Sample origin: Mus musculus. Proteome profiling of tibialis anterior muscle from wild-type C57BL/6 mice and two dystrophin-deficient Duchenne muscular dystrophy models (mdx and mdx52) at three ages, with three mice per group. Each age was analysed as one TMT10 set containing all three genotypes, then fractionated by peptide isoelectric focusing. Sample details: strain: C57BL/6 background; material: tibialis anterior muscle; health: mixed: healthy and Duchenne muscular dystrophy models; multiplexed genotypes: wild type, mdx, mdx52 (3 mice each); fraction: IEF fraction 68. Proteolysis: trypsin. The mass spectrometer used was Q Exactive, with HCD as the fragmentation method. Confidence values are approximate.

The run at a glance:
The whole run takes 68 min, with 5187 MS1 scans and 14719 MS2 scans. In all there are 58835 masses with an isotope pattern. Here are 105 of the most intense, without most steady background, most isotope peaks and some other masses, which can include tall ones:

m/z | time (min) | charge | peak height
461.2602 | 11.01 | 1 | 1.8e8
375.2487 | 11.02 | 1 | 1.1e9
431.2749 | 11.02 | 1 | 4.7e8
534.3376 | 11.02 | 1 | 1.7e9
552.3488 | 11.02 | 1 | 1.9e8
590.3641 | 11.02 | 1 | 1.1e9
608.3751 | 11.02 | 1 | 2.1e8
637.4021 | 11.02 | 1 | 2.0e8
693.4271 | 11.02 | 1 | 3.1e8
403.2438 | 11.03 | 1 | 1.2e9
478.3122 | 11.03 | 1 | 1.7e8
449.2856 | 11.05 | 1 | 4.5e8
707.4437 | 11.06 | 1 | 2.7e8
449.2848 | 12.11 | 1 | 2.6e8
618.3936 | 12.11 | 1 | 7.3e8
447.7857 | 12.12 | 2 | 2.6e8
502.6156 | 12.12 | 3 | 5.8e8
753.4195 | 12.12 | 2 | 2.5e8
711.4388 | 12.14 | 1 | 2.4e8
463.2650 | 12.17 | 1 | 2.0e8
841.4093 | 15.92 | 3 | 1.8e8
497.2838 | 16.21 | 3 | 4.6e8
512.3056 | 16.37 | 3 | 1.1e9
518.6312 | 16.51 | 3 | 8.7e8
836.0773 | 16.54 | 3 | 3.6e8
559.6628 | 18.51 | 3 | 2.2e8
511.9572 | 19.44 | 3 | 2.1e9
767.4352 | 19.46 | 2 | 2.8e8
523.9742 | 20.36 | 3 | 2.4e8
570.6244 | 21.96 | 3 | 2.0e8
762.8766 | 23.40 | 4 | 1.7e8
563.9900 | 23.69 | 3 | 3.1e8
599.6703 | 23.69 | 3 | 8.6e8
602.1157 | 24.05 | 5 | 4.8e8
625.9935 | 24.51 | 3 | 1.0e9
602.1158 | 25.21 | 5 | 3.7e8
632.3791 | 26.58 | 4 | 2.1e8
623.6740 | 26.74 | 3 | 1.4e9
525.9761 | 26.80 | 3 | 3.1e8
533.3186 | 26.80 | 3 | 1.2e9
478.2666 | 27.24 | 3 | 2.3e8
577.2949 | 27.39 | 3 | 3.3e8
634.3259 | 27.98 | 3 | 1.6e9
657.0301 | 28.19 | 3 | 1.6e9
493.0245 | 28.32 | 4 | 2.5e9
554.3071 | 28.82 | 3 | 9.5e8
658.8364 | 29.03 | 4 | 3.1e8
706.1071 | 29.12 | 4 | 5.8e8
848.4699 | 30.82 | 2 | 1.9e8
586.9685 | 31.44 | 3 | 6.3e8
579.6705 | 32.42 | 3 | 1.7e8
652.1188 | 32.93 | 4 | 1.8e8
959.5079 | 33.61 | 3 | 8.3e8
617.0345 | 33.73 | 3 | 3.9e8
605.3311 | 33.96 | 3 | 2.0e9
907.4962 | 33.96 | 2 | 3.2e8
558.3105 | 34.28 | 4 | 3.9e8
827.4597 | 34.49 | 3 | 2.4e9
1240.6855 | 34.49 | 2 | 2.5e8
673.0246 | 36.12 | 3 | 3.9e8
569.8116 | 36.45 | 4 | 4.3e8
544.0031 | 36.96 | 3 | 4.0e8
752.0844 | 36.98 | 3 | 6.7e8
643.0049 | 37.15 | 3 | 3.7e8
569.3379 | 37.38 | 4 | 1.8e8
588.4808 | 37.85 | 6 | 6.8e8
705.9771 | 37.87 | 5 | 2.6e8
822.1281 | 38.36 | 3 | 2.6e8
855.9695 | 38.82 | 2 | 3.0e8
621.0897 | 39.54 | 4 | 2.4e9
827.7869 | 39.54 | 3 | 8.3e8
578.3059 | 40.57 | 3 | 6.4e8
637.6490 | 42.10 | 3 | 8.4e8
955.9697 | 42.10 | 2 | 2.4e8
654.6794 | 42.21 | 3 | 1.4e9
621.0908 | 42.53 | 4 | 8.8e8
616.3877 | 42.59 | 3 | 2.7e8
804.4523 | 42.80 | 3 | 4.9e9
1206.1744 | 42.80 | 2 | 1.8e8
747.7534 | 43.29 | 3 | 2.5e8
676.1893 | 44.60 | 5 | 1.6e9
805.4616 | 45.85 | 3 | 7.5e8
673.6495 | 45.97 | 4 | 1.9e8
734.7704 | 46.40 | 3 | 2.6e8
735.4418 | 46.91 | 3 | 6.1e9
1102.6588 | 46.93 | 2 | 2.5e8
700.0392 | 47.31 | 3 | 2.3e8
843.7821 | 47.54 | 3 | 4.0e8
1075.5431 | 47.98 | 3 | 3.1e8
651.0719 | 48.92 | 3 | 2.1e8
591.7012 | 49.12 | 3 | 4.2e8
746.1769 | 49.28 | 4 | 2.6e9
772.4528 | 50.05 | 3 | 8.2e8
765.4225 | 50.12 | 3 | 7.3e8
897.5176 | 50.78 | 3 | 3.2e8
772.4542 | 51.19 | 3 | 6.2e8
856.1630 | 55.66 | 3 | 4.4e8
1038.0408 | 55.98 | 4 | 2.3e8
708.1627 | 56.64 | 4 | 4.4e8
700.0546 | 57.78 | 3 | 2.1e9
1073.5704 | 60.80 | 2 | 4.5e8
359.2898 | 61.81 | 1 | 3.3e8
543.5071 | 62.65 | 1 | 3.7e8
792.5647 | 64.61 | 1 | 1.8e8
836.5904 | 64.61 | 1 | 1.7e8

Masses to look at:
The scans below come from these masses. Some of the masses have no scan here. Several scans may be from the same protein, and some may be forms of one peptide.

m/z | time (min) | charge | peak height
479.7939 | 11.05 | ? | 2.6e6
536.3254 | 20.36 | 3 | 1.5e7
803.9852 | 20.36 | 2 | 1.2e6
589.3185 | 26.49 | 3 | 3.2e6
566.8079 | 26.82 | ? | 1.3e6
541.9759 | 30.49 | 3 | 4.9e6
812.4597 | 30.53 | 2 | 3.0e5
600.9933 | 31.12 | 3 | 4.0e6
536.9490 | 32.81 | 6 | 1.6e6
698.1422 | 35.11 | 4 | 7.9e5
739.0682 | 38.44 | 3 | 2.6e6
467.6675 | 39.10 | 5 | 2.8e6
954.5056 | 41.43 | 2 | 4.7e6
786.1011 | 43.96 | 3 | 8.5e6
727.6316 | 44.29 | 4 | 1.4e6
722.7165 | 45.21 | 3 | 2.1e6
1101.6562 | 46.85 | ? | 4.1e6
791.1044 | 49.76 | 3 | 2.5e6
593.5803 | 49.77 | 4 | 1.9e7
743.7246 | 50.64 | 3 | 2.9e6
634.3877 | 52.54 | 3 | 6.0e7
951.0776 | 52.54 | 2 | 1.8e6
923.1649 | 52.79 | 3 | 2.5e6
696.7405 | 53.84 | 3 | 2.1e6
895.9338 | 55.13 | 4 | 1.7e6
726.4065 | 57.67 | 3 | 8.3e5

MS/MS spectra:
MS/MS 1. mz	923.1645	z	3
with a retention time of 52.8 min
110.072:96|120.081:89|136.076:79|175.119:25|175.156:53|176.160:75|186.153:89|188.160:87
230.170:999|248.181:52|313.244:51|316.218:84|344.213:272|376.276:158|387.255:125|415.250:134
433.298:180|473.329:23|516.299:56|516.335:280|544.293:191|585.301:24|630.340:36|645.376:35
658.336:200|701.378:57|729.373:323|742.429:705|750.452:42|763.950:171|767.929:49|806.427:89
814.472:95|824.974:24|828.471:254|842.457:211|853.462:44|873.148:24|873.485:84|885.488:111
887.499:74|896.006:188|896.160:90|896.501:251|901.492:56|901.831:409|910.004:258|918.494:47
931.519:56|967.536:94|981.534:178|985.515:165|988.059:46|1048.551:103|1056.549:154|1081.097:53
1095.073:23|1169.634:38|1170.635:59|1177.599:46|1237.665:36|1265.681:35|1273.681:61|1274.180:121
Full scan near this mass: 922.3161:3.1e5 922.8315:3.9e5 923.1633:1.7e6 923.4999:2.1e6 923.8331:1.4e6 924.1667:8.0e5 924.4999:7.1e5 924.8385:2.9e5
Annotated peaks: y1 +K(tmt) at 376.276 | y2 +G at 433.298 | y5 +PEM(ox) at 806.427 | b1 +(tmt)-N at 344.213 | b2 +A at 415.250 | b3 +E at 544.293 | b4 +N at 658.336 | b5 +A at 729.373 | b6 +I at 842.457 | b7 +E(me) at 985.515 | b8 +A at 1056.549 | b9 +L at 1169.634 | b10(2+) +K(tmt) at 763.950 | b11(2+) +E at 828.471 | b12(2+) +Y at 910.004 | b13(2+) +E(me) at 981.534 | y3-CH4SO at 516.335 | y4-CH4SO at 645.376 | y5-CH4SO at 742.429 | y6-CH4SO at 885.488 | y7-CH4SO at 1048.551 | y8-CH4SO at 1177.599 | b12-NH3(2+) at 901.492 | a1 at 316.218 | a2 at 387.255 | a3 at 516.299 | a4 at 630.340 | a5 at 701.378 | precursor-CH4SO(3+) at 901.831 | Y immonium at 136.076 | tag ion at 230.170
Leading candidate: (tmt)-NAENAIE(me)ALK(tmt)EYE(me)PEM(ox)GK(tmt)
Probability correct: 0.80
Lower-ranked matches: (tmt)-NAENAIE(me)ALK(tmt)EYE(me)P(ox)EMGK(tmt), 0.10
Localization is not certain.
Protein: Sarcoplasmic/endoplasmic reticulum calcium ATPase 1 (Atp2a1, Q8R429) (or a close relative)

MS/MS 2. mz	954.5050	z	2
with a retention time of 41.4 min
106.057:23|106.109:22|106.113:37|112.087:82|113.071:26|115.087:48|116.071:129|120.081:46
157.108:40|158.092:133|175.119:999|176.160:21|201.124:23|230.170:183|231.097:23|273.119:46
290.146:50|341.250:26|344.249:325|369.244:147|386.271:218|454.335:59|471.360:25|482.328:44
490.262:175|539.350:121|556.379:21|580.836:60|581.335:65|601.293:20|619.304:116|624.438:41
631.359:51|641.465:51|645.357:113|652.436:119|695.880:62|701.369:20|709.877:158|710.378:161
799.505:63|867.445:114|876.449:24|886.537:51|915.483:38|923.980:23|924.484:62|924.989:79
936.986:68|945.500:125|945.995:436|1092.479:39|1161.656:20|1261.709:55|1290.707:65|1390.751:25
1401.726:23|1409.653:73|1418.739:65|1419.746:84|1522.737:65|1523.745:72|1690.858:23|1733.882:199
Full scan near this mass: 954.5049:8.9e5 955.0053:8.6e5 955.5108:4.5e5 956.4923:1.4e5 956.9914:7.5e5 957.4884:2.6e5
Annotated peaks: y1 +R at 175.119 | y2 +D at 290.146 | y4 +VT at 490.262 | y5 +E at 619.304 | y9 at 1092.479 | y12 +GIF at 1409.653 | y13 +I at 1522.737 | b1 +(tmt)-R at 386.271 | b3 +IG at 556.379 | b8(2+) at 580.836 | b9(2+) +E at 645.357 | b10 +E at 1418.739 | b10(2+) at 709.877 | b13 +VTD at 1733.882 | b13(2+) at 867.445 | y1-H2O at 157.108 | y1-NH3 at 158.092 | y2-NH3 at 273.119 | y5-H2O at 601.293 | b2-NH3 at 482.328 | b3-NH3 at 539.350 | b4-NH3 at 652.436 | b5-NH3 at 799.505 | b6-NH3 at 886.537 | b10-NH3 at 1401.726 | b10-NH3(2+) at 701.369 | a2 at 471.360 | a10 at 1390.751 | precursor-H2O(2+) at 945.500 | precursor-NH3(2+) at 945.995 | internal VT at 201.124 | internal SE(me) at 231.097 | R-NH3 immonium at 112.087 | F immonium at 120.081 | tag ion at 230.170 | b8(2+) 13C at 581.335 | b10(2+) 13C at 710.378 | b10 13C at 1419.746 | y13 13C at 1523.745
Leading candidate: (tmt)-RIGIFSE(me)NEEVTDR
Probability correct: 0.80
Lower-ranked matches: (tmt)-RIGIFSENE(me)EVTDR, 0.05; other, 0.15
Localization is not certain.
Protein: Sarcoplasmic/endoplasmic reticulum calcium ATPase 1 (Atp2a1, Q8R429)

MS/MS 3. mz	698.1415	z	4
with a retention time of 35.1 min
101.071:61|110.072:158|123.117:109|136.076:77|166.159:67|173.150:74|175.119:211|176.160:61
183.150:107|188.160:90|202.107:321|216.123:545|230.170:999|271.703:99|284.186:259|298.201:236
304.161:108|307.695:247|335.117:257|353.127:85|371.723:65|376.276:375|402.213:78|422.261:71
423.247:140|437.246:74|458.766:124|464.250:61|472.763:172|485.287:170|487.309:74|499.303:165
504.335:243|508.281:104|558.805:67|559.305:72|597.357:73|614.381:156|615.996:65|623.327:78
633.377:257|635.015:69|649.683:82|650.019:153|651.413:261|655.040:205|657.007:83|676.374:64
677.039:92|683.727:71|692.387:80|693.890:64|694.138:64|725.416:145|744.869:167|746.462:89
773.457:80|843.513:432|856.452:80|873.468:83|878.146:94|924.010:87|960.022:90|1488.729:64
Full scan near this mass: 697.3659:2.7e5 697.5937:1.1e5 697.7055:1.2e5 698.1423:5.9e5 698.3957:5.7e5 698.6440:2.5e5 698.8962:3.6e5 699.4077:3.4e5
Annotated peaks: y1 +K(tmt) at 376.276 | y2 +Q at 504.335 | y3 +Q(deam) at 633.377 | y4 +L at 746.462 | y5 +P at 843.513 | y5(2+) at 422.261 | y7(2+) +K(tmt)T at 651.413 | b3 +(tmt)-IRD at 614.381 | b3(2+) at 307.695 | b4(2+) +Q at 371.723 | b5(2+) +M at 437.246 | b6(2+) +A at 472.763 | b7(2+) +A at 508.281 | b8(2+) +T at 558.805 | b9(2+) +E at 623.327 | b11 +QD at 1488.729 | b11(2+) at 744.869 | b12(3+) +K(tmt) at 615.996 | b13(3+) +T at 649.683 | y2-NH3 at 487.309 | b3-NH3 at 597.357 | b4-NH3 at 725.416 | b5-NH3 at 856.452 | b6-NH3(2+) at 464.250 | precursor-NH3(4+) at 693.890 | Q immonium at 101.071 | tag ion at 230.170 | b8(2+) 13C at 559.305 | b13(3+) 13C at 650.019 | precursor-NH3(4+) 13C at 694.138
Leading candidate: (tmt)-IRDQMAATEQDK(tmt)TPLQ(deam)QK(tmt)
Probability correct: 0.98
Protein: Sarcoplasmic/endoplasmic reticulum calcium ATPase 1 (Atp2a1, Q8R429)

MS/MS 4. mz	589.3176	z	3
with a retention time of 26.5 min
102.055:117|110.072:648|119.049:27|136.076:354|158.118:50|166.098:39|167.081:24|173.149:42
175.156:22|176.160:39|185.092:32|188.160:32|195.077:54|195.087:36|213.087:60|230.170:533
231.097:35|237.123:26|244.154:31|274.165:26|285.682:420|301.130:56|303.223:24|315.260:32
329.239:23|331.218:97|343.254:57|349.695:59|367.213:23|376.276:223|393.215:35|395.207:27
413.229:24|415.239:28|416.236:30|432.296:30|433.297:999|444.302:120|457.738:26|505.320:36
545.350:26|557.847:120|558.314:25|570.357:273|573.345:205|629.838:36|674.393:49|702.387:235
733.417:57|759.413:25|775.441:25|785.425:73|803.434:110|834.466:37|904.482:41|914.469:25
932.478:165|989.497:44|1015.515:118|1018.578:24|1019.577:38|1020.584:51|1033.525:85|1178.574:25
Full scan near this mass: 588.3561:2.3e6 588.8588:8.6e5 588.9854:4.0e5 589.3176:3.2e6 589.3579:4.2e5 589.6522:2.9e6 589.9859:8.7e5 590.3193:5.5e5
Annotated peaks: y1 +K(tmt) at 376.276 | y2 +G at 433.297 | y3 +H at 570.357 | y3(2+) at 285.682 | y4 +Y at 733.417 | y4(2+) at 367.213 | y5 +T at 834.466 | b1 +(tmt)-T at 331.218 | b2 +L at 444.302 | b3 +E at 573.345 | b4 +E at 702.387 | b5 +T at 803.434 | b6 +Q(deam) at 932.478 | b7 +T at 1033.525 | b5-H2O at 785.425 | b6-H2O at 914.469 | b7-H2O at 1015.515 | b8-H2O at 1178.574 | a1 at 303.223 | a3 at 545.350 | a4 at 674.393 | a5 at 775.441 | a6 at 904.482 | internal HG at 195.087 | internal ET-H2O at 213.087 | internal ET at 231.097 | internal YH at 301.130 | E immonium at 102.055 | H immonium at 110.072 | Y immonium at 136.076 | tag ion at 230.170
Leading candidate: (tmt)-TLEETQ(deam)TYHGK(tmt)
Probability correct: 0.99
Protein: Myomesin-1 (Myom1, Q62234)

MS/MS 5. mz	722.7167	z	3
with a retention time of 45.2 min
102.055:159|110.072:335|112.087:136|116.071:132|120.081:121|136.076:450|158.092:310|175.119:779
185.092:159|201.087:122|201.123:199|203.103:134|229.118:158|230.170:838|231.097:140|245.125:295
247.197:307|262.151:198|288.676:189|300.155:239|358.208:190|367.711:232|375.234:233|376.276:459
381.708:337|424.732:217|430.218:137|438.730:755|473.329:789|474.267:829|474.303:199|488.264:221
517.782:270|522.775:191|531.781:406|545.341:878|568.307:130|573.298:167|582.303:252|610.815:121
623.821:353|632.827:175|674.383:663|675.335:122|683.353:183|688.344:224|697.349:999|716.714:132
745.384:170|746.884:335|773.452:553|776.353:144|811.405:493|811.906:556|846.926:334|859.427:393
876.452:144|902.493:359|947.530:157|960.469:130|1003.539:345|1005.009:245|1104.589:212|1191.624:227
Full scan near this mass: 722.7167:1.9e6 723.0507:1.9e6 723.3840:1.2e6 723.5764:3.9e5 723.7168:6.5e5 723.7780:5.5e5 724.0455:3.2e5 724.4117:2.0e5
Annotated peaks: y1 +R at 175.119 | y2 +S at 262.151 | y3 +L at 375.234 | y4 +V at 474.303 | y5 +A at 545.341 | y6 +E at 674.383 | y7 +V at 773.452 | y8 +E at 902.493 | y9 +T at 1003.539 | y10 +T at 1104.589 | y11 +S at 1191.624 | b2(2+) +(tmt)-W(kyn)R at 288.676 | b4(2+) +GE at 381.708 | b5 +N at 876.452 | b5(2+) at 438.730 | b6(2+) +V at 488.264 | b7(2+) +S at 531.781 | b8(2+) +T at 582.303 | b9(2+) +T at 632.827 | b10(2+) +E at 697.349 | b11(2+) +V at 746.884 | b12(2+) +E at 811.405 | b13(2+) +A at 846.926 | y1-NH3 at 158.092 | y2-NH3 at 245.125 | y3-NH3 at 358.208 | b4-NH3 at 745.384 | b5-NH3 at 859.427 | b5-NH3(2+) at 430.218 | b7-H2O(2+) at 522.775 | b8-H2O(2+) at 573.298 | b9-H2O(2+) at 623.821 | b10-H2O(2+) at 688.344 | precursor-H2O(3+) at 716.714 | internal TT-H2O at 185.092 | internal EA at 201.087 | internal LS at 201.123 | internal TT at 203.103 | internal EV at 229.118 | internal TE at 231.097 | internal VEA at 300.155 | E immonium at 102.055 | R-NH3 immonium at 112.087 | tag ion at 230.170 | b12(2+) 13C at 811.906
Leading candidate: (tmt)-W(kyn)RGENVSTTEVEAVLSR
Probability correct: 0.85
Lower-ranked matches: other, 0.15
Protein: Long-chain fatty acid transport protein 1 (Slc27a1, Q60714)

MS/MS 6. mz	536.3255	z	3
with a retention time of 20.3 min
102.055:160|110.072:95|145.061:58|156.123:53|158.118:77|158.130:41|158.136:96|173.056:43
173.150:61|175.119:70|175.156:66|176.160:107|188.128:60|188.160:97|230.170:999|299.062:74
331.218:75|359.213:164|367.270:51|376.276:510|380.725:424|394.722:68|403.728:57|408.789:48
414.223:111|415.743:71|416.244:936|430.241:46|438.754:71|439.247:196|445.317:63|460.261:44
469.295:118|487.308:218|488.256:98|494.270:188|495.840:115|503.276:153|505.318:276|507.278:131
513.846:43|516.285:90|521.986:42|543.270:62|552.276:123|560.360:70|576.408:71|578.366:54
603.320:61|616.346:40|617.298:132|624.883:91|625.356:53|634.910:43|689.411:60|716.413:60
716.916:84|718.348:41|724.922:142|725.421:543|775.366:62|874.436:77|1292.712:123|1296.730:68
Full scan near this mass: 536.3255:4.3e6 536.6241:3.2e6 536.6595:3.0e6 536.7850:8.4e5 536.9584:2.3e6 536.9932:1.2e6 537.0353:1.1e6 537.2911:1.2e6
Annotated peaks: y1 +K(tmt) at 376.276 | y2(2+) +K(tmt) at 367.270 | y4(2+) +GV at 445.317 | y5(2+) +T at 495.840 | y6(2+) +E at 560.360 | y7(2+) +E at 624.883 | b1 +(tmt)-E at 359.213 | b2 +E at 488.256 | b3 +E at 617.298 | b4 +T at 718.348 | b5 +G at 775.366 | b6 +V at 874.436 | b7(2+) +K(tmt) at 616.346 | a1 at 331.218 | a2 at 460.261 | E immonium at 102.055 | tag ion at 230.170
Leading candidate: (tmt)-EEETGVK(tmt)K(tmt)
Probability correct: 0.99
Protein: Myeloid cell nuclear differentiation antigen-like protein (Mndal, D0QMC3) (or a close relative)

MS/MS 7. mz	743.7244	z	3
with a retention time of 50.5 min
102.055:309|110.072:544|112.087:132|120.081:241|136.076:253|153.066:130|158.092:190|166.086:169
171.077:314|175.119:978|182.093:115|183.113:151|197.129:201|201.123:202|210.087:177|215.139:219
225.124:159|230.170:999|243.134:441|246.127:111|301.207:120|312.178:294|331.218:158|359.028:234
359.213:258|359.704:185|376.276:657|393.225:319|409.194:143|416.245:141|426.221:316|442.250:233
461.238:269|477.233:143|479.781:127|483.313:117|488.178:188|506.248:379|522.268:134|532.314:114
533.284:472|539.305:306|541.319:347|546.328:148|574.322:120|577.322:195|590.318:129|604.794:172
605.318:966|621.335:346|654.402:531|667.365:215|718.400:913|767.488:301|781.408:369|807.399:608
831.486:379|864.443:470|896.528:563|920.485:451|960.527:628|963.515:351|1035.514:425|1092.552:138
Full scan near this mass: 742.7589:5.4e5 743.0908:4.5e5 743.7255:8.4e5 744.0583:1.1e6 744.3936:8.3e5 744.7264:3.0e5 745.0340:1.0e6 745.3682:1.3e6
Annotated peaks: y1 +R at 175.119 | y2 +H at 312.178 | y3 +N at 426.221 | y4 +L at 539.305 | y5 +Q at 667.365 | y6 +N at 781.408 | b1 +(tmt)-E at 359.213 | b2 +M(ox) at 506.248 | b3 +V at 605.318 | b4 +L at 718.400 | b5 +L at 831.486 | b6 +E at 960.527 | y1-NH3 at 158.092 | y3-NH3 at 409.194 | y7-CH4SO at 864.443 | y8-CH4SO at 963.515 | y9-CH4SO at 1092.552 | b2-CH4SO at 442.250 | b3-CH4SO at 541.319 | b4-CH4SO at 654.402 | b5-CH4SO at 767.488 | b6-CH4SO at 896.528 | a1 at 331.218 | a3 at 577.322 | E immonium at 102.055 | H immonium at 110.072 | R-NH3 immonium at 112.087 | tag ion at 230.170
Leading candidate: (tmt)-EM(ox)VLLEIEVM(ox)NQLNHR
Probability correct: 0.99
Protein: Myosin light chain kinase 2, skeletal/cardiac muscle (Mylk2, Q8VCR8)

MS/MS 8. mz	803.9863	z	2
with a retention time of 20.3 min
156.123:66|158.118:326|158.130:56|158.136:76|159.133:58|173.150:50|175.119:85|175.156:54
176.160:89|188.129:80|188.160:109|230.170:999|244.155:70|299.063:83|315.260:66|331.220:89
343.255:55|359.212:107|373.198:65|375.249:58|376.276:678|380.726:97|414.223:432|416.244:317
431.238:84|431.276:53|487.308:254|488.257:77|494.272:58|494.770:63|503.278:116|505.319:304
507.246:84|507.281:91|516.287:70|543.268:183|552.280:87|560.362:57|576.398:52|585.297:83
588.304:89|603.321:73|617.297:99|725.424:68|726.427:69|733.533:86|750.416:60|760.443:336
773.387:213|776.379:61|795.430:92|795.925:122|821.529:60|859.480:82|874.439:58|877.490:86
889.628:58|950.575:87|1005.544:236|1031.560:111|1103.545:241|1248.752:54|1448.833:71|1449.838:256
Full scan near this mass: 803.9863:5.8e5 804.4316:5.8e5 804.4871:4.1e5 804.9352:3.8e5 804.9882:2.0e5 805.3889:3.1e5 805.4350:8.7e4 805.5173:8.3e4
Same neutral mass as scan 6, in a different charge state and at about the same time. Shared peaks include scan 6's b1, b2, b3, b6, y1 and y6(2+).
Annotated peaks: y1 +K(tmt) at 376.276 | y2 +K(tmt) at 733.533 | y4 +GV at 889.628 | y6(2+) +ET at 560.362 | y7 +E at 1248.752 | b1 +(tmt)-E at 359.212 | b2 +E at 488.257 | b3 +E at 617.297 | b6 +TGV at 874.439 | a1 at 331.220 | tag ion at 230.170
Leading candidate: (tmt)-EEETGVK(tmt)K(tmt)
Probability correct: 0.98
Protein: Myeloid cell nuclear differentiation antigen-like protein (Mndal, D0QMC3) (or a close relative)

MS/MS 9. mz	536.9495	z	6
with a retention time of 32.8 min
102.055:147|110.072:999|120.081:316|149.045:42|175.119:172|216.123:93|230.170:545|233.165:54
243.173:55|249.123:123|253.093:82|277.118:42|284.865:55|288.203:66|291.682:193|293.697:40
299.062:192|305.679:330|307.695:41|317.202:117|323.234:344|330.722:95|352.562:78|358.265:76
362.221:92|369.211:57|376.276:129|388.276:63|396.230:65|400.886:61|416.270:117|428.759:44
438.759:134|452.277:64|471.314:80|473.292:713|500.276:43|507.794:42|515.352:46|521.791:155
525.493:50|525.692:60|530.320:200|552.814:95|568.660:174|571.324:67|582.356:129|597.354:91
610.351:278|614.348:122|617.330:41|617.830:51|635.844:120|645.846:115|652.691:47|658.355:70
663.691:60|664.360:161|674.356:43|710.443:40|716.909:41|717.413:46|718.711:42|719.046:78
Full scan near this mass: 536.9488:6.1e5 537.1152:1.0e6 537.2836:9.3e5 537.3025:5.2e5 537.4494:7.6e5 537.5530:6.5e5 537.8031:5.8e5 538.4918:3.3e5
Annotated peaks: y1 +K(tmt) at 376.276 | y3(2+) +IR at 323.234 | y5(2+) +EE at 452.277 | y9(3+) at 530.320 | y10(3+) +D at 568.660 | y11(3+) +H at 614.348 | y12(3+) +D at 652.691 | b1 +(tmt)-S at 317.202 | b2 +V at 416.270 | b3 +G at 473.292 | b4 +H at 610.351 | b4(2+) at 305.679 | b5(2+) +I at 362.221 | b7(2+) +FE at 500.276 | y1-H2O at 358.265 | y2-NH3 at 515.352 | y6-H2O(2+) at 507.794 | a2 at 388.276 | a4 at 582.356 | internal FE-CO at 249.123 | internal DH at 253.093 | internal FE at 277.118 | E immonium at 102.055 | H immonium at 110.072 | F immonium at 120.081 | tag ion at 230.170
Leading candidate: (tmt)-SVGHIFEM(ox)DDHDAQK(tmt)EEEIRK(tmt)
Probability correct: 0.99
Protein: NGFI-A-binding protein 2 (Nab2, Q61127)

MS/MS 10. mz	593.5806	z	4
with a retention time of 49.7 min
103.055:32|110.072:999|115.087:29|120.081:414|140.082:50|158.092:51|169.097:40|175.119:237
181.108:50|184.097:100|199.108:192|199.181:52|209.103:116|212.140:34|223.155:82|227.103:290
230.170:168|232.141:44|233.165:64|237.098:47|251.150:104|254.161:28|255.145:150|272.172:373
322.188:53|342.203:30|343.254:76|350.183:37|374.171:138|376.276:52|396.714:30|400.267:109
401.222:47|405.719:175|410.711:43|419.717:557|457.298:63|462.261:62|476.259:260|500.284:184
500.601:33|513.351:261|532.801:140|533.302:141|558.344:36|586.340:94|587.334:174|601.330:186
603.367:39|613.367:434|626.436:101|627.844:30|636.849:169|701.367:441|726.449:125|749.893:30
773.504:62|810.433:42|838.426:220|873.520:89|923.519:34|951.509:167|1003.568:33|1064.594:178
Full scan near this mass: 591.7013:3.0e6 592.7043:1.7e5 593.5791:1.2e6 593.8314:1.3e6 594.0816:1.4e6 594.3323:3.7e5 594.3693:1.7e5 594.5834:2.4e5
Annotated peaks: y1 +R at 175.119 | y2 +P at 272.172 | y3 +K(succ) at 500.284 | y4 +I at 613.367 | y5 +I at 726.449 | y6 +F at 873.520 | b1 +(tmt)-L at 343.254 | b2 +N at 457.298 | b3 +E at 586.340 | b4 +D at 701.367 | b5 +H at 838.426 | b5(2+) at 419.717 | b6 +L at 951.509 | b6(2+) at 476.259 | b7 +L at 1064.594 | b7(2+) at 532.801 | b8(2+) +H at 601.330 | b8(3+) at 401.222 | b9(2+) +A at 636.849 | b11(2+) +PE at 749.893 | y1-NH3 at 158.092 | y2-H2O at 254.161 | y2-NH3 at 255.145 | b5-H2O(2+) at 410.711 | b9-H2O(2+) at 627.844 | a3 at 558.344 | a5 at 810.433 | a6 at 923.519 | internal AP at 169.097 | internal HA-CO at 181.108 | internal PE-CO at 199.108 | internal HA at 209.103 | internal HL-CO at 223.155 | internal PE at 227.103 | internal HL at 251.150 | internal LHA at 322.188 | internal IK(succ) at 342.203 | internal PEF at 374.171 | H immonium at 110.072 | F immonium at 120.081 | tag ion at 230.170 | b7(2+) 13C at 533.302
Leading candidate: (tmt)-LNEDHLLHAPEFIIK(succ)PR
Probability correct: 0.90
Protein: Myomesin-1 (Myom1, Q62234)

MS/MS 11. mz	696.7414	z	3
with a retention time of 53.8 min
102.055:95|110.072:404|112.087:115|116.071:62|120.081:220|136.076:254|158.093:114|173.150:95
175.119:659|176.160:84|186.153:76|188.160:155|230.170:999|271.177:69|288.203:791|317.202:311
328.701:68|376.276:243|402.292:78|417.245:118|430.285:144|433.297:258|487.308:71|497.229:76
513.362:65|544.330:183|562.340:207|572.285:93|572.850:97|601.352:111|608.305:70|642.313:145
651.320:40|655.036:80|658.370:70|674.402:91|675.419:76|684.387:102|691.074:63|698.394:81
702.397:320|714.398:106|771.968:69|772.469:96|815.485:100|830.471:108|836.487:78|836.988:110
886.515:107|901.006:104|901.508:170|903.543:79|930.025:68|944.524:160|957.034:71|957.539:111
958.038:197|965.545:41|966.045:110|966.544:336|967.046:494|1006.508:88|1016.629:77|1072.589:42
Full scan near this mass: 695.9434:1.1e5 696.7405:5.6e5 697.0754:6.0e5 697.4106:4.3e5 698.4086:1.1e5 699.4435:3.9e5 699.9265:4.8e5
Annotated peaks: y1 +R at 175.119 | y2 +L at 288.203 | y3 +E at 417.245 | y5 +K(tmt)E at 903.543 | y6 +L at 1016.629 | y7(2+) +Q at 572.850 | y13(2+) at 886.515 | b1 +(tmt)-S at 317.202 | b2 +L at 430.285 | b3 +N at 544.330 | b4 +G at 601.352 | b5 +T at 702.397 | b6 +I at 815.485 | b7 +E at 944.524 | b8 +Q at 1072.589 | b10(2+) +LK(tmt) at 771.968 | b11(2+) +E at 836.487 | b12(2+) +E at 901.006 | b13(2+) +L at 957.539 | y1-NH3 at 158.093 | y2-NH3 at 271.177 | b5-H2O at 684.387 | a2 at 402.292 | a5 at 674.402 | precursor-NH3(3+) at 691.074 | E immonium at 102.055 | R-NH3 immonium at 112.087 | tag ion at 230.170 | b10(2+) 13C at 772.469 | b11(2+) 13C at 836.988 | b12(2+) 13C at 901.508 | b13(2+) 13C at 958.038
Leading candidate: (tmt)-SLNGTIEQLK(tmt)EELR
Probability correct: 0.99
Protein: Uveal autoantigen with coiled-coil domains and ankyrin repeats (Uaca, Q8CGB3)

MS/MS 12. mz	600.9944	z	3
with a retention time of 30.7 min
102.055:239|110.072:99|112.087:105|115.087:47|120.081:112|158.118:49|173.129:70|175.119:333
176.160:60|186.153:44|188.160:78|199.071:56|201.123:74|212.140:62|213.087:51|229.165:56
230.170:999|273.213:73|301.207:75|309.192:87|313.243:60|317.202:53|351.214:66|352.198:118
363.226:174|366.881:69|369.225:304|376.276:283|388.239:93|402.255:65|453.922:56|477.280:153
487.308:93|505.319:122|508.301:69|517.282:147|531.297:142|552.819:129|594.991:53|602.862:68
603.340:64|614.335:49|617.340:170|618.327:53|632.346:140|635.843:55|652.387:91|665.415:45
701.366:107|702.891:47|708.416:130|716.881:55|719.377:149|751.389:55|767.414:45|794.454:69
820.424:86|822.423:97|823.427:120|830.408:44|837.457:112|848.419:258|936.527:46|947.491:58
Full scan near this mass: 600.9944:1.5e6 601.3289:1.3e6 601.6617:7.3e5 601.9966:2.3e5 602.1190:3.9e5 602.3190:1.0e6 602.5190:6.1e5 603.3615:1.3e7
Annotated peaks: y1 +R at 175.119 | y3 +PP at 369.225 | y6(2+) +SLR at 363.226 | y8(2+) +VE at 477.280 | y11(2+) +TSE at 635.843 | b1 +(tmt)-A at 301.207 | b2 +T at 402.255 | b3 +E at 531.297 | b4 +T at 632.346 | b5 +S at 719.377 | b6 +E at 848.419 | b7 +V at 947.491 | b11(2+) at 716.881 | y3-H2O at 351.214 | y3-NH3 at 352.198 | y4-NH3 at 508.301 | y6-NH3 at 708.416 | y7-NH3 at 837.457 | y8-NH3 at 936.527 | b4-H2O at 614.335 | b5-H2O at 701.366 | b6-H2O at 830.408 | a1 at 273.213 | a6 at 820.424 | precursor-H2O(3+) at 594.991 | E immonium at 102.055 | R-NH3 immonium at 112.087 | tag ion at 230.170
Leading candidate: (tmt)-ATETSEVESLRPPR
Probability correct: 0.99
Protein: Intermembrane lipid transfer protein VPS13A (Vps13a, Q5H8C4)

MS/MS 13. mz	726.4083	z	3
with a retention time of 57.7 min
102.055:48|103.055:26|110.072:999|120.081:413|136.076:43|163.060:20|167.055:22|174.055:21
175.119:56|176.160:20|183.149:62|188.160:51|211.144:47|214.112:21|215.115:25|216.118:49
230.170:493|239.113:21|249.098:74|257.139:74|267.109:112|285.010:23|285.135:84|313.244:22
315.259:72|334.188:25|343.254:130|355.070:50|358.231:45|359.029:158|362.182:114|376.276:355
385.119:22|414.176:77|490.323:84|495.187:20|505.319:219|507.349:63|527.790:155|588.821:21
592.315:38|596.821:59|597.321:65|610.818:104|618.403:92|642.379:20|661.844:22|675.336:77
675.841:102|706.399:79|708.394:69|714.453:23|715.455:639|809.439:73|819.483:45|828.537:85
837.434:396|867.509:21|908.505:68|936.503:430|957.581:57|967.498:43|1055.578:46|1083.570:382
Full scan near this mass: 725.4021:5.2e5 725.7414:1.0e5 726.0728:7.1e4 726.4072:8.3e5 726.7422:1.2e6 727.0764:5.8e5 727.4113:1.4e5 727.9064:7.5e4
Annotated peaks: y1 +K(tmt) at 376.276 | y2 +E at 505.319 | y3 +L at 618.403 | y4 +P at 715.455 | y4(2+) at 358.231 | y5 +L at 828.537 | y6 +E at 957.581 | b1 +(tmt)-I at 343.254 | b2 +F at 490.323 | b3 +W(diox) at 708.394 | b4 +E at 837.434 | b5 +V at 936.503 | b6 +F at 1083.570 | b7(2+) +H at 610.818 | b8(2+) +E at 675.336 | a1 at 315.259 | a4 at 809.439 | a5 at 908.505 | a6 at 1055.578 | internal LP-CO at 183.149 | internal LP at 211.144 | internal HE-CO at 239.113 | internal HE-H2O at 249.098 | internal FH-CO at 257.139 | internal HE at 267.109 | internal FH at 285.135 | internal FHE at 414.176 | internal FW(diox)E at 495.187 | E immonium at 102.055 | H immonium at 110.072 | F immonium at 120.081 | tag ion at 230.170 | b8(2+) 13C at 675.841
Leading candidate: (tmt)-IFW(diox)EVFHELPLEK(tmt)
Probability correct: 0.90
Protein: Probable E3 ubiquitin-protein ligase HERC4 (Herc4, Q6PAV2)

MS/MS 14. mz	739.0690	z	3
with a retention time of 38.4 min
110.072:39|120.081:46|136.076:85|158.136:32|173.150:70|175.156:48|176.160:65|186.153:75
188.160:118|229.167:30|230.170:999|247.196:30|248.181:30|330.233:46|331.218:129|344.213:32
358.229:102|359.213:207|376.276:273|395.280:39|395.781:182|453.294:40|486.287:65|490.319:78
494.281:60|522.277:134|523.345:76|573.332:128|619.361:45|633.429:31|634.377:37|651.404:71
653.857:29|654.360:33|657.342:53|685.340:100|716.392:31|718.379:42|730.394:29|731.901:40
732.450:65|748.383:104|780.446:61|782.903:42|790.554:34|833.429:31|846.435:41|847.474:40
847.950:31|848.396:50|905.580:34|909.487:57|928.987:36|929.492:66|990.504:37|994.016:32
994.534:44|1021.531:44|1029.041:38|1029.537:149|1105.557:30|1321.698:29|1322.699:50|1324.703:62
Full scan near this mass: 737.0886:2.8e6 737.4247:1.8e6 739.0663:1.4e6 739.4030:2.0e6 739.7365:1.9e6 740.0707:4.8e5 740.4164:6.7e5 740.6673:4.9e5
Annotated peaks: y1 +K(tmt) at 376.276 | y2 +F at 523.345 | y3 +Q at 651.404 | y4 +E at 780.446 | y5 +E at 909.487 | y10(2+) at 928.987 | b1 +(tmt)-E at 359.213 | b2 +Y at 522.277 | b3 +Y at 685.340 | b4 +Y at 848.396 | b6(2+) +TK(tmt) at 653.857 | b7(2+) +E at 718.379 | b8(2+) +E at 782.903 | y3-NH3 at 634.377 | a1 at 331.218 | a2 at 494.281 | a3 at 657.342 | F immonium at 120.081 | Y immonium at 136.076 | tag ion at 230.170 | b6(2+) 13C at 654.360 | y10(2+) 13C at 929.492
Leading candidate: (tmt)-EYYYTK(tmt)EEQFK(tmt)
Probability correct: 0.99
Protein: COP9 signalosome complex subunit 6 (Cops6, O88545)

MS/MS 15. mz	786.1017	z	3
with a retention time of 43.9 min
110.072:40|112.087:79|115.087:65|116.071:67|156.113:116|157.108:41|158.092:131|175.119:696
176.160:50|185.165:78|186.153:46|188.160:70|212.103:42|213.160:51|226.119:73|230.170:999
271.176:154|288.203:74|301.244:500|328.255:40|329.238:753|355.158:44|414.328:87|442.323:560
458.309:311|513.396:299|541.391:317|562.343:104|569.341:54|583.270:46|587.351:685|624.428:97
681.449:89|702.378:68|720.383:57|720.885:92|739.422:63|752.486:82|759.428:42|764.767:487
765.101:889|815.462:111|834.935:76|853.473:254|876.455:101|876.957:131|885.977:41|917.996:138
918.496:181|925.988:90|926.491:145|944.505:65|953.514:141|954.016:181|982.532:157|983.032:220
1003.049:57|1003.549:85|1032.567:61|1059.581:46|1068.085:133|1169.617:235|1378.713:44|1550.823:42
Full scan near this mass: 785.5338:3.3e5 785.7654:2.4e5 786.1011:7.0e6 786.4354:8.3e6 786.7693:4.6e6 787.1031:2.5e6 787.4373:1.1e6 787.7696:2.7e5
Annotated peaks: y1 +R at 175.119 | y2 +L at 288.203 | y4 +AV at 458.309 | y5 +E at 587.351 | y6 +D at 702.378 | y7 +L at 815.462 | y8 +E at 944.505 | y10 +PQ at 1169.617 | y12(2+) +NR at 720.383 | y15(2+) +GAT at 834.935 | b1 +(tmt)-V at 329.238 | b2 +L at 442.323 | b3 +V at 541.391 | y1-H2O at 157.108 | y1-NH3 at 158.092 | y2-NH3 at 271.176 | y5-H2O at 569.341 | y8-H2O at 926.491 | b4-CH4SO at 624.428 | b5-CH4SO at 681.449 | b6-CH4SO at 752.486 | b14-NH3(2+) at 876.957 | a1 at 301.244 | a2 at 414.328 | a3 at 513.396 | precursor-CH4SO(3+) at 764.767 | internal LV-CO at 185.165 | internal LV at 213.160 | internal PQ at 226.119 | internal PQE at 355.158 | internal PQELD at 583.270 | R-NH3 immonium at 112.087 | tag ion at 230.170 | y12(2+) 13C at 720.885 | precursor-CH4SO(3+) 13C at 765.101
Leading candidate: (tmt)-VLVM(ox)GATNRPQELDEAVLR
Probability correct: 0.99
Protein: Spastin (Spast, Q9QYY8)

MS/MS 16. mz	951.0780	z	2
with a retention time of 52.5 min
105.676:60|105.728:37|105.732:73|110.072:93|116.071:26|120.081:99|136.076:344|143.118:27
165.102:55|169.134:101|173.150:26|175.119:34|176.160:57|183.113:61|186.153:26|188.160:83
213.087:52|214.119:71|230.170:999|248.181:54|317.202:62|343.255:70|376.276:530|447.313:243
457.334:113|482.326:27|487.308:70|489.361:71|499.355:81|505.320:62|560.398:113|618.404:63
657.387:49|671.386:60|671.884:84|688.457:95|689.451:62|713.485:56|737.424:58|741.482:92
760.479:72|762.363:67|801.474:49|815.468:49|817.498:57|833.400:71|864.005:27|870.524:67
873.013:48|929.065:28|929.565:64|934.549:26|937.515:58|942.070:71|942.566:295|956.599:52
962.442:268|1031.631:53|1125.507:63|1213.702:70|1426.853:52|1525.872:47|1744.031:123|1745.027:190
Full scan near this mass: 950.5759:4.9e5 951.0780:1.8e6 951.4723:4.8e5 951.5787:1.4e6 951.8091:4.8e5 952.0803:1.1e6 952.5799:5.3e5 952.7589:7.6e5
Annotated peaks: y1 +K(tmt) at 376.276 | y2 +A at 447.313 | y3 +L at 560.398 | y4 +Q at 688.457 | y5 +E at 817.498 | y7 +TL at 1031.631 | b1 +(tmt)-I at 343.255 | b2 +R at 499.355 | b4 +LE at 741.482 | b5 +E at 870.524 | b8 +TLE at 1213.702 | b9(2+) +Q at 671.386 | b11 +LA at 1525.872 | b2-NH3 at 482.326 | a4 at 713.485 | precursor-H2O(2+) at 942.070 | precursor-NH3(2+) at 942.566 | tag ion at 230.170 | b9(2+) 13C at 671.884
Leading candidate: (tmt)-IRLEETLEQLAK(tmt)
Probability correct: 0.99
Protein: Oxysterol-binding protein 1 (Osbp, Q3B7Z2)

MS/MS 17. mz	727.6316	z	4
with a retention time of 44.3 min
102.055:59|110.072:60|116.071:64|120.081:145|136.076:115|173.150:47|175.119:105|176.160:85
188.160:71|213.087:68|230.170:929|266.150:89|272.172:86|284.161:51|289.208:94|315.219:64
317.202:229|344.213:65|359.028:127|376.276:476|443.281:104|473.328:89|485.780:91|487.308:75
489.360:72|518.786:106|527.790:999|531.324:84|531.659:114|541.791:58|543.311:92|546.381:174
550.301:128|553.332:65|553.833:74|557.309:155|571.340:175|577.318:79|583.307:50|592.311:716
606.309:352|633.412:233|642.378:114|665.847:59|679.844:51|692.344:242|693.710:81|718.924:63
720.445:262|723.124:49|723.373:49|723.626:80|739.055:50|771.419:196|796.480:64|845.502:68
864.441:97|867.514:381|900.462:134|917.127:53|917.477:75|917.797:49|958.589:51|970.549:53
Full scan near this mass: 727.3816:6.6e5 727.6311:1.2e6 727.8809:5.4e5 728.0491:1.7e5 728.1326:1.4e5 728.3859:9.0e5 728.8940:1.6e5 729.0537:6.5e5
Annotated peaks: y1 +R at 175.119 | y2 +P at 272.172 | y3(2+) +K(tmt) at 315.219 | y5 +SE at 845.502 | y6 +L at 958.589 | y7(2+) +F at 553.332 | y9(2+) +K(tmt)E at 796.480 | y9(3+) at 531.324 | y14(3+) at 739.055 | b1 +(tmt)-S at 317.202 | b3 +PY at 577.318 | b4 +D at 692.344 | a1 at 289.208 | precursor-NH3(4+) at 723.124 | E immonium at 102.055 | F immonium at 120.081 | Y immonium at 136.076 | tag ion at 230.170 | y9(3+) 13C at 531.659 | y7(2+) 13C at 553.833 | precursor-NH3(4+) 13C at 723.373 | precursor-NH3(4+) 13C2 at 723.626
Leading candidate: (tmt)-SPYDC(cam)SNFDK(tmt)EFLSEK(tmt)PR with an M+1 precursor
Probability correct: 0.98
Protein: Protein kinase C theta type (Prkcq, Q02111)

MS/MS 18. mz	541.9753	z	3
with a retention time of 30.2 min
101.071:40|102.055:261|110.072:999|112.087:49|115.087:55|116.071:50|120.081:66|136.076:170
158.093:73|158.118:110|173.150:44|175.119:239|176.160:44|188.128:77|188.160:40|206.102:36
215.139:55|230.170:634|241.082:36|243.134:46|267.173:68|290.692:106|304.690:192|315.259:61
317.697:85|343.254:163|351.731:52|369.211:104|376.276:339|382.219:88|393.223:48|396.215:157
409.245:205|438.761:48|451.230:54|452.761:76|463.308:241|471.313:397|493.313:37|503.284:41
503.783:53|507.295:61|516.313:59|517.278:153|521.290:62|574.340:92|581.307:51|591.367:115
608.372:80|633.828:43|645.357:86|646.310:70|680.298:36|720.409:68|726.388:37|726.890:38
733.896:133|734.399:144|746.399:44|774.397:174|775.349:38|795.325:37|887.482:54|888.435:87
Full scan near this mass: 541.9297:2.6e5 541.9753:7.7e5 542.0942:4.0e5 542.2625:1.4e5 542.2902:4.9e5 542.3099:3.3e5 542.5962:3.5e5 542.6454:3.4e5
Annotated peaks: y1 +K(tmt) at 376.276 | y2 +S at 463.308 | y3 +Q at 591.367 | y4 +E at 720.409 | b2(2+) +(tmt)-FR at 267.173 | b4(2+) +EE at 396.215 | b5(2+) +L at 452.761 | b6(2+) +E at 517.278 | b7(2+) +Q at 581.307 | y3-NH3 at 574.340 | b2-NH3 at 516.313 | b3-NH3 at 645.357 | b4-NH3 at 774.397 | b5-NH3 at 887.482 | Q immonium at 101.071 | E immonium at 102.055 | R-NH3 immonium at 112.087 | F immonium at 120.081 | tag ion at 230.170
Leading candidate: (tmt)-FREELEQSK(tmt)
Probability correct: 0.99
Protein: Nuclear mitotic apparatus protein 1 (Numa1, E9Q7G0)

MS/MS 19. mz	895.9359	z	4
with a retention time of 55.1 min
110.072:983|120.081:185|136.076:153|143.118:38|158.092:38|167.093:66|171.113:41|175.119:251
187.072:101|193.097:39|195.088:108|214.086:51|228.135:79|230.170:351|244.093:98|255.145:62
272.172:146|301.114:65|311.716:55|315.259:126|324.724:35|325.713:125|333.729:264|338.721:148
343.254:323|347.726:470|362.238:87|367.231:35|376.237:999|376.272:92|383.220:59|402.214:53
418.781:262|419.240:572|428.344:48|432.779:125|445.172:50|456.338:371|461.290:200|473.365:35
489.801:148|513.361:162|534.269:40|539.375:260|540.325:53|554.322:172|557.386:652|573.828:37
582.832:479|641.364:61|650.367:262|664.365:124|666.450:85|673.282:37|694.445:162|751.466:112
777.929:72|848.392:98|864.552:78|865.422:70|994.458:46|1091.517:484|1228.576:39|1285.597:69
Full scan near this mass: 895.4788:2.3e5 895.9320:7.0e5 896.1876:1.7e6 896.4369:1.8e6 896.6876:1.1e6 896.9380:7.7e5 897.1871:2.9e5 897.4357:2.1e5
Annotated peaks: y1 +R at 175.119 | y2 +P at 272.172 | y3 +F at 419.240 | y4 +D at 534.269 | y6 +W(diox)L at 865.422 | y7 +E at 994.458 | y8 +P at 1091.517 | y9 +H at 1228.576 | y10 +G at 1285.597 | b1 +(tmt)-L at 343.254 | b2 +I at 456.338 | b3 +T at 557.386 | b4 +H at 694.445 | b4(2+) at 347.726 | b5 +G at 751.466 | b5(2+) at 376.237 | b6 +L at 864.552 | b6(2+) at 432.779 | b7(2+) +G at 461.290 | b8(2+) +G at 489.801 | b9(2+) +E at 554.322 | b10(2+) +G at 582.832 | b11(2+) +Y at 664.365 | b13(2+) +LN at 777.929 | y1-NH3 at 158.092 | y2-NH3 at 255.145 | y3-NH3 at 402.214 | y6-NH3 at 848.392 | b3-H2O at 539.375 | b4-H2O(2+) at 338.721 | b5-H2O(2+) at 367.231 | b10-H2O(2+) at 573.828 | a1 at 315.259 | a2 at 428.344 | a4 at 666.450 | internal GL-CO at 143.118 | internal HG-CO at 167.093 | internal GL at 171.113 | internal GE at 187.072 | internal HG at 195.088 | internal LN at 228.135 | internal NE at 244.093 | internal GNE at 301.114 | internal PEW(diox) at 445.172 | internal PEW(diox)LD at 673.282 | H immonium at 110.072 | F immonium at 120.081 | Y immonium at 136.076 | tag ion at 230.170
Leading candidate: (tmt)-LITHGLGGEGYLNFM(ox)GNEFGHPEW(diox)LDFPR
Probability correct: 0.85
Lower-ranked matches: other, 0.15
Protein: 1,4-alpha-glucan-branching enzyme (Gbe1, Q9D6Y9)

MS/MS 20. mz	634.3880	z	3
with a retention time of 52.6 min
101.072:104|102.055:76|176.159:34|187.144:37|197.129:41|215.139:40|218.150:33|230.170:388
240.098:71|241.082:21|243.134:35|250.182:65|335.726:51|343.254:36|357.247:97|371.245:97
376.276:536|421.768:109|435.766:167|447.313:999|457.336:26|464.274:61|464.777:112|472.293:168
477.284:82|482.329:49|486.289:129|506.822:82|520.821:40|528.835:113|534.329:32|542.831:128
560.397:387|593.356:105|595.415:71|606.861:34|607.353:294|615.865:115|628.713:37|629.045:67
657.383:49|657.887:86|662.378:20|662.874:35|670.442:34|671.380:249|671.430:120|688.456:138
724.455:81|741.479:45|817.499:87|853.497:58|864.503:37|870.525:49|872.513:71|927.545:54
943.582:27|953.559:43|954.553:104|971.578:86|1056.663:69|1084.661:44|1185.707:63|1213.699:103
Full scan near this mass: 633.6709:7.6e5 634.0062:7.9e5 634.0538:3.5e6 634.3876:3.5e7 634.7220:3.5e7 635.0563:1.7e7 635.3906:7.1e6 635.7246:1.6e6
Same neutral mass as scan 16, at another charge and at about the same time. Shared peaks include scan 16's b5, b8, b9(2+), y1, y2, y3, y4 and y5.
Annotated peaks: y1 +K(tmt) at 376.276 | y2 +A at 447.313 | y3 +L at 560.397 | y4 +Q at 688.456 | y5 +E at 817.499 | b1 +(tmt)-I at 343.254 | b2(2+) +R at 250.182 | b4 +LE at 741.479 | b4(2+) at 371.245 | b5 +E at 870.525 | b5(2+) at 435.766 | b6 +T at 971.578 | b6(2+) at 486.289 | b7 +L at 1084.661 | b7(2+) at 542.831 | b8 +E at 1213.699 | b8(2+) at 607.353 | b9(2+) +Q at 671.380 | y4-H2O at 670.442 | y4-NH3 at 671.430 | b2-NH3 at 482.329 | b3-NH3 at 595.415 | b4-NH3 at 724.455 | b5-NH3 at 853.497 | b6-H2O at 953.559 | b6-NH3 at 954.553 | b6-H2O(2+) at 477.284 | b9-H2O(2+) at 662.378 | b9-NH3(2+) at 662.874 | a6 at 943.582 | a7 at 1056.663 | a8 at 1185.707 | precursor-NH3(3+) at 628.713 | internal TL-CO at 187.144 | internal TL-H2O at 197.129 | internal TL at 215.139 | internal LE at 243.134 | Q immonium at 101.072 | E immonium at 102.055 | tag ion at 230.170 | precursor-NH3(3+) 13C at 629.045
Leading candidate: (tmt)-IRLEETLEQLAK(tmt)
Probability correct: 0.99
Protein: Oxysterol-binding protein 1 (Osbp, Q3B7Z2)

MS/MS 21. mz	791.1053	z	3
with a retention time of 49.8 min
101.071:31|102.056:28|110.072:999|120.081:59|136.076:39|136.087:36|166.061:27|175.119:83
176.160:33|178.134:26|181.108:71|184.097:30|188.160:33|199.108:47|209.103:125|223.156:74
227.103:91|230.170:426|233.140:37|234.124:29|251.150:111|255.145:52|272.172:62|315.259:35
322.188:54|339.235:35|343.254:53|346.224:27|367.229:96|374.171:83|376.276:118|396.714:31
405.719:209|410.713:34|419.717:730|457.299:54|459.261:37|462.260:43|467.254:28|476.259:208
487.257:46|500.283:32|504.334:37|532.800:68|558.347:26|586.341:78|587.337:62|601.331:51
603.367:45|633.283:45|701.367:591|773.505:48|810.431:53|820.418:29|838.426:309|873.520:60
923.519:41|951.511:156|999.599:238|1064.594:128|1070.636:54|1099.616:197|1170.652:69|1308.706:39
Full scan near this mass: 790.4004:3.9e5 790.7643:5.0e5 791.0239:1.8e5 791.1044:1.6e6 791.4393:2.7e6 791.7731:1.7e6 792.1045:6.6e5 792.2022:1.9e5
The same neutral mass as scan 10, at another charge and at about the same time. The peaks in common include scan 10's b6(2+), b7, b7(2+), b8(2+), y1, y2, y3 and y6.
Annotated peaks: y1 +R at 175.119 | y2 +P at 272.172 | y3 +K(succ) at 500.283 | y6 +FII at 873.520 | y8 +PE at 1099.616 | y9 +A at 1170.652 | b1 +(tmt)-L at 343.254 | b2 +N at 457.299 | b3 +E at 586.341 | b4 +D at 701.367 | b5 +H at 838.426 | b5(2+) at 419.717 | b6 +L at 951.511 | b6(2+) at 476.259 | b7 +L at 1064.594 | b7(2+) at 532.800 | b8(2+) +H at 601.331 | y2-NH3 at 255.145 | b5-H2O at 820.418 | b5-H2O(2+) at 410.713 | b6-H2O(2+) at 467.254 | a1 at 315.259 | a3 at 558.347 | a5 at 810.431 | a6 at 923.519 | internal HA-CO at 181.108 | internal PE-CO at 199.108 | internal HA at 209.103 | internal HL-CO at 223.156 | internal PE at 227.103 | internal HL at 251.150 | internal LHA at 322.188 | internal PEF at 374.171 | internal PEFI at 487.257 | E immonium at 102.056 | H immonium at 110.072 | F immonium at 120.081 | tag ion at 230.170
Leading candidate: (tmt)-LNEDHLLHAPEFIIK(succ)PR
Probability correct: 0.90
Protein: Myomesin-1 (Myom1, Q62234)

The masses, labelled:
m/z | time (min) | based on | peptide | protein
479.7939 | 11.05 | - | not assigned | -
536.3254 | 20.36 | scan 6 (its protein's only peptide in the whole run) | (tmt)-EEETGVK(tmt)K(tmt) | Mndal (or a close relative) (rests on one peptide)
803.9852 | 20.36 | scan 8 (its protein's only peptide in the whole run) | (tmt)-EEETGVK(tmt)K(tmt) | Mndal (or a close relative) (rests on one peptide)
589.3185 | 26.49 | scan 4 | (tmt)-TLEETQ(deam)TYHGK(tmt) | Myom1
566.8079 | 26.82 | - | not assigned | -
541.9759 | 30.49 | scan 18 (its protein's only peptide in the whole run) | (tmt)-FREELEQSK(tmt) | Numa1 (rests on one peptide)
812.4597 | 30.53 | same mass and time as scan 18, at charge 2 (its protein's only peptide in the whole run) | (tmt)-FREELEQSK(tmt) | Numa1 (rests on one peptide)
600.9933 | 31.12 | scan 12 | (tmt)-ATETSEVESLRPPR | Vps13a
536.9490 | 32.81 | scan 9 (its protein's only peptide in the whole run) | (tmt)-SVGHIFEM(ox)DDHDAQK(tmt)EEEIRK(tmt) | Nab2 (rests on one peptide)
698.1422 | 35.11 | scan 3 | (tmt)-IRDQMAATEQDK(tmt)TPLQ(deam)QK(tmt) | Atp2a1
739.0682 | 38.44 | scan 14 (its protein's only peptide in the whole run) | (tmt)-EYYYTK(tmt)EEQFK(tmt) | Cops6 (rests on one peptide)
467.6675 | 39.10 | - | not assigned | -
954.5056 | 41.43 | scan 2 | (tmt)-RIGIFSE(me)NEEVTDR (site uncertain) | Atp2a1
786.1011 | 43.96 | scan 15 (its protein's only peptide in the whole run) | (tmt)-VLVM(ox)GATNRPQELDEAVLR | Spast (rests on one peptide)
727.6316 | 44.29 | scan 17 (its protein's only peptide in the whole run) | (tmt)-SPYDC(cam)SNFDK(tmt)EFLSEK(tmt)PR with an M+1 precursor | Prkcq (rests on one peptide)
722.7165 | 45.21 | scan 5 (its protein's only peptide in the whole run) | (tmt)-W(kyn)RGENVSTTEVEAVLSR | Slc27a1 (rests on one peptide)
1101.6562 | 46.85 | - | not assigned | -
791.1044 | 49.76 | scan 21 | (tmt)-LNEDHLLHAPEFIIK(succ)PR | Myom1
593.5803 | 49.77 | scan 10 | (tmt)-LNEDHLLHAPEFIIK(succ)PR | Myom1
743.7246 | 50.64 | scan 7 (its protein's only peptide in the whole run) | (tmt)-EM(ox)VLLEIEVM(ox)NQLNHR | Mylk2 (rests on one peptide)
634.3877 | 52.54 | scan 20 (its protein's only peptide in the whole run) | (tmt)-IRLEETLEQLAK(tmt) | Osbp (rests on one peptide)
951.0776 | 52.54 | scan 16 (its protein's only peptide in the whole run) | (tmt)-IRLEETLEQLAK(tmt) | Osbp (rests on one peptide)
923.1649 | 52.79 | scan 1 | (tmt)-NAENAIE(me)ALK(tmt)EYE(me)PEM(ox)GK(tmt) (site uncertain) | Atp2a1 (or a close relative)
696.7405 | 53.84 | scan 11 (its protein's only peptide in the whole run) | (tmt)-SLNGTIEQLK(tmt)EELR | Uaca (rests on one peptide)
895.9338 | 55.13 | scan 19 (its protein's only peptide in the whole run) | (tmt)-LITHGLGGEGYLNFM(ox)GNEFGHPEW(diox)LDFPR | Gbe1 (rests on one peptide)
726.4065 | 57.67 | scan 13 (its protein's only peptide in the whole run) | (tmt)-IFW(diox)EVFHELPLEK(tmt) | Herc4 (rests on one peptide)

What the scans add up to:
- Scans 1, 2 and 3: 3 peptides of Sarcoplasmic/endoplasmic reticulum calcium ATPase 1 (Atp2a1, Q8R429). These scans cover residues 111-128, 235-252 and 638-651 of its 994 residues. 1 of the peptides could also come from a close relative.
- Scans 4, 10 and 21: 2 peptides of Myomesin-1 (Myom1, Q62234). These scans cover residues 238-265 of its 1667 residues.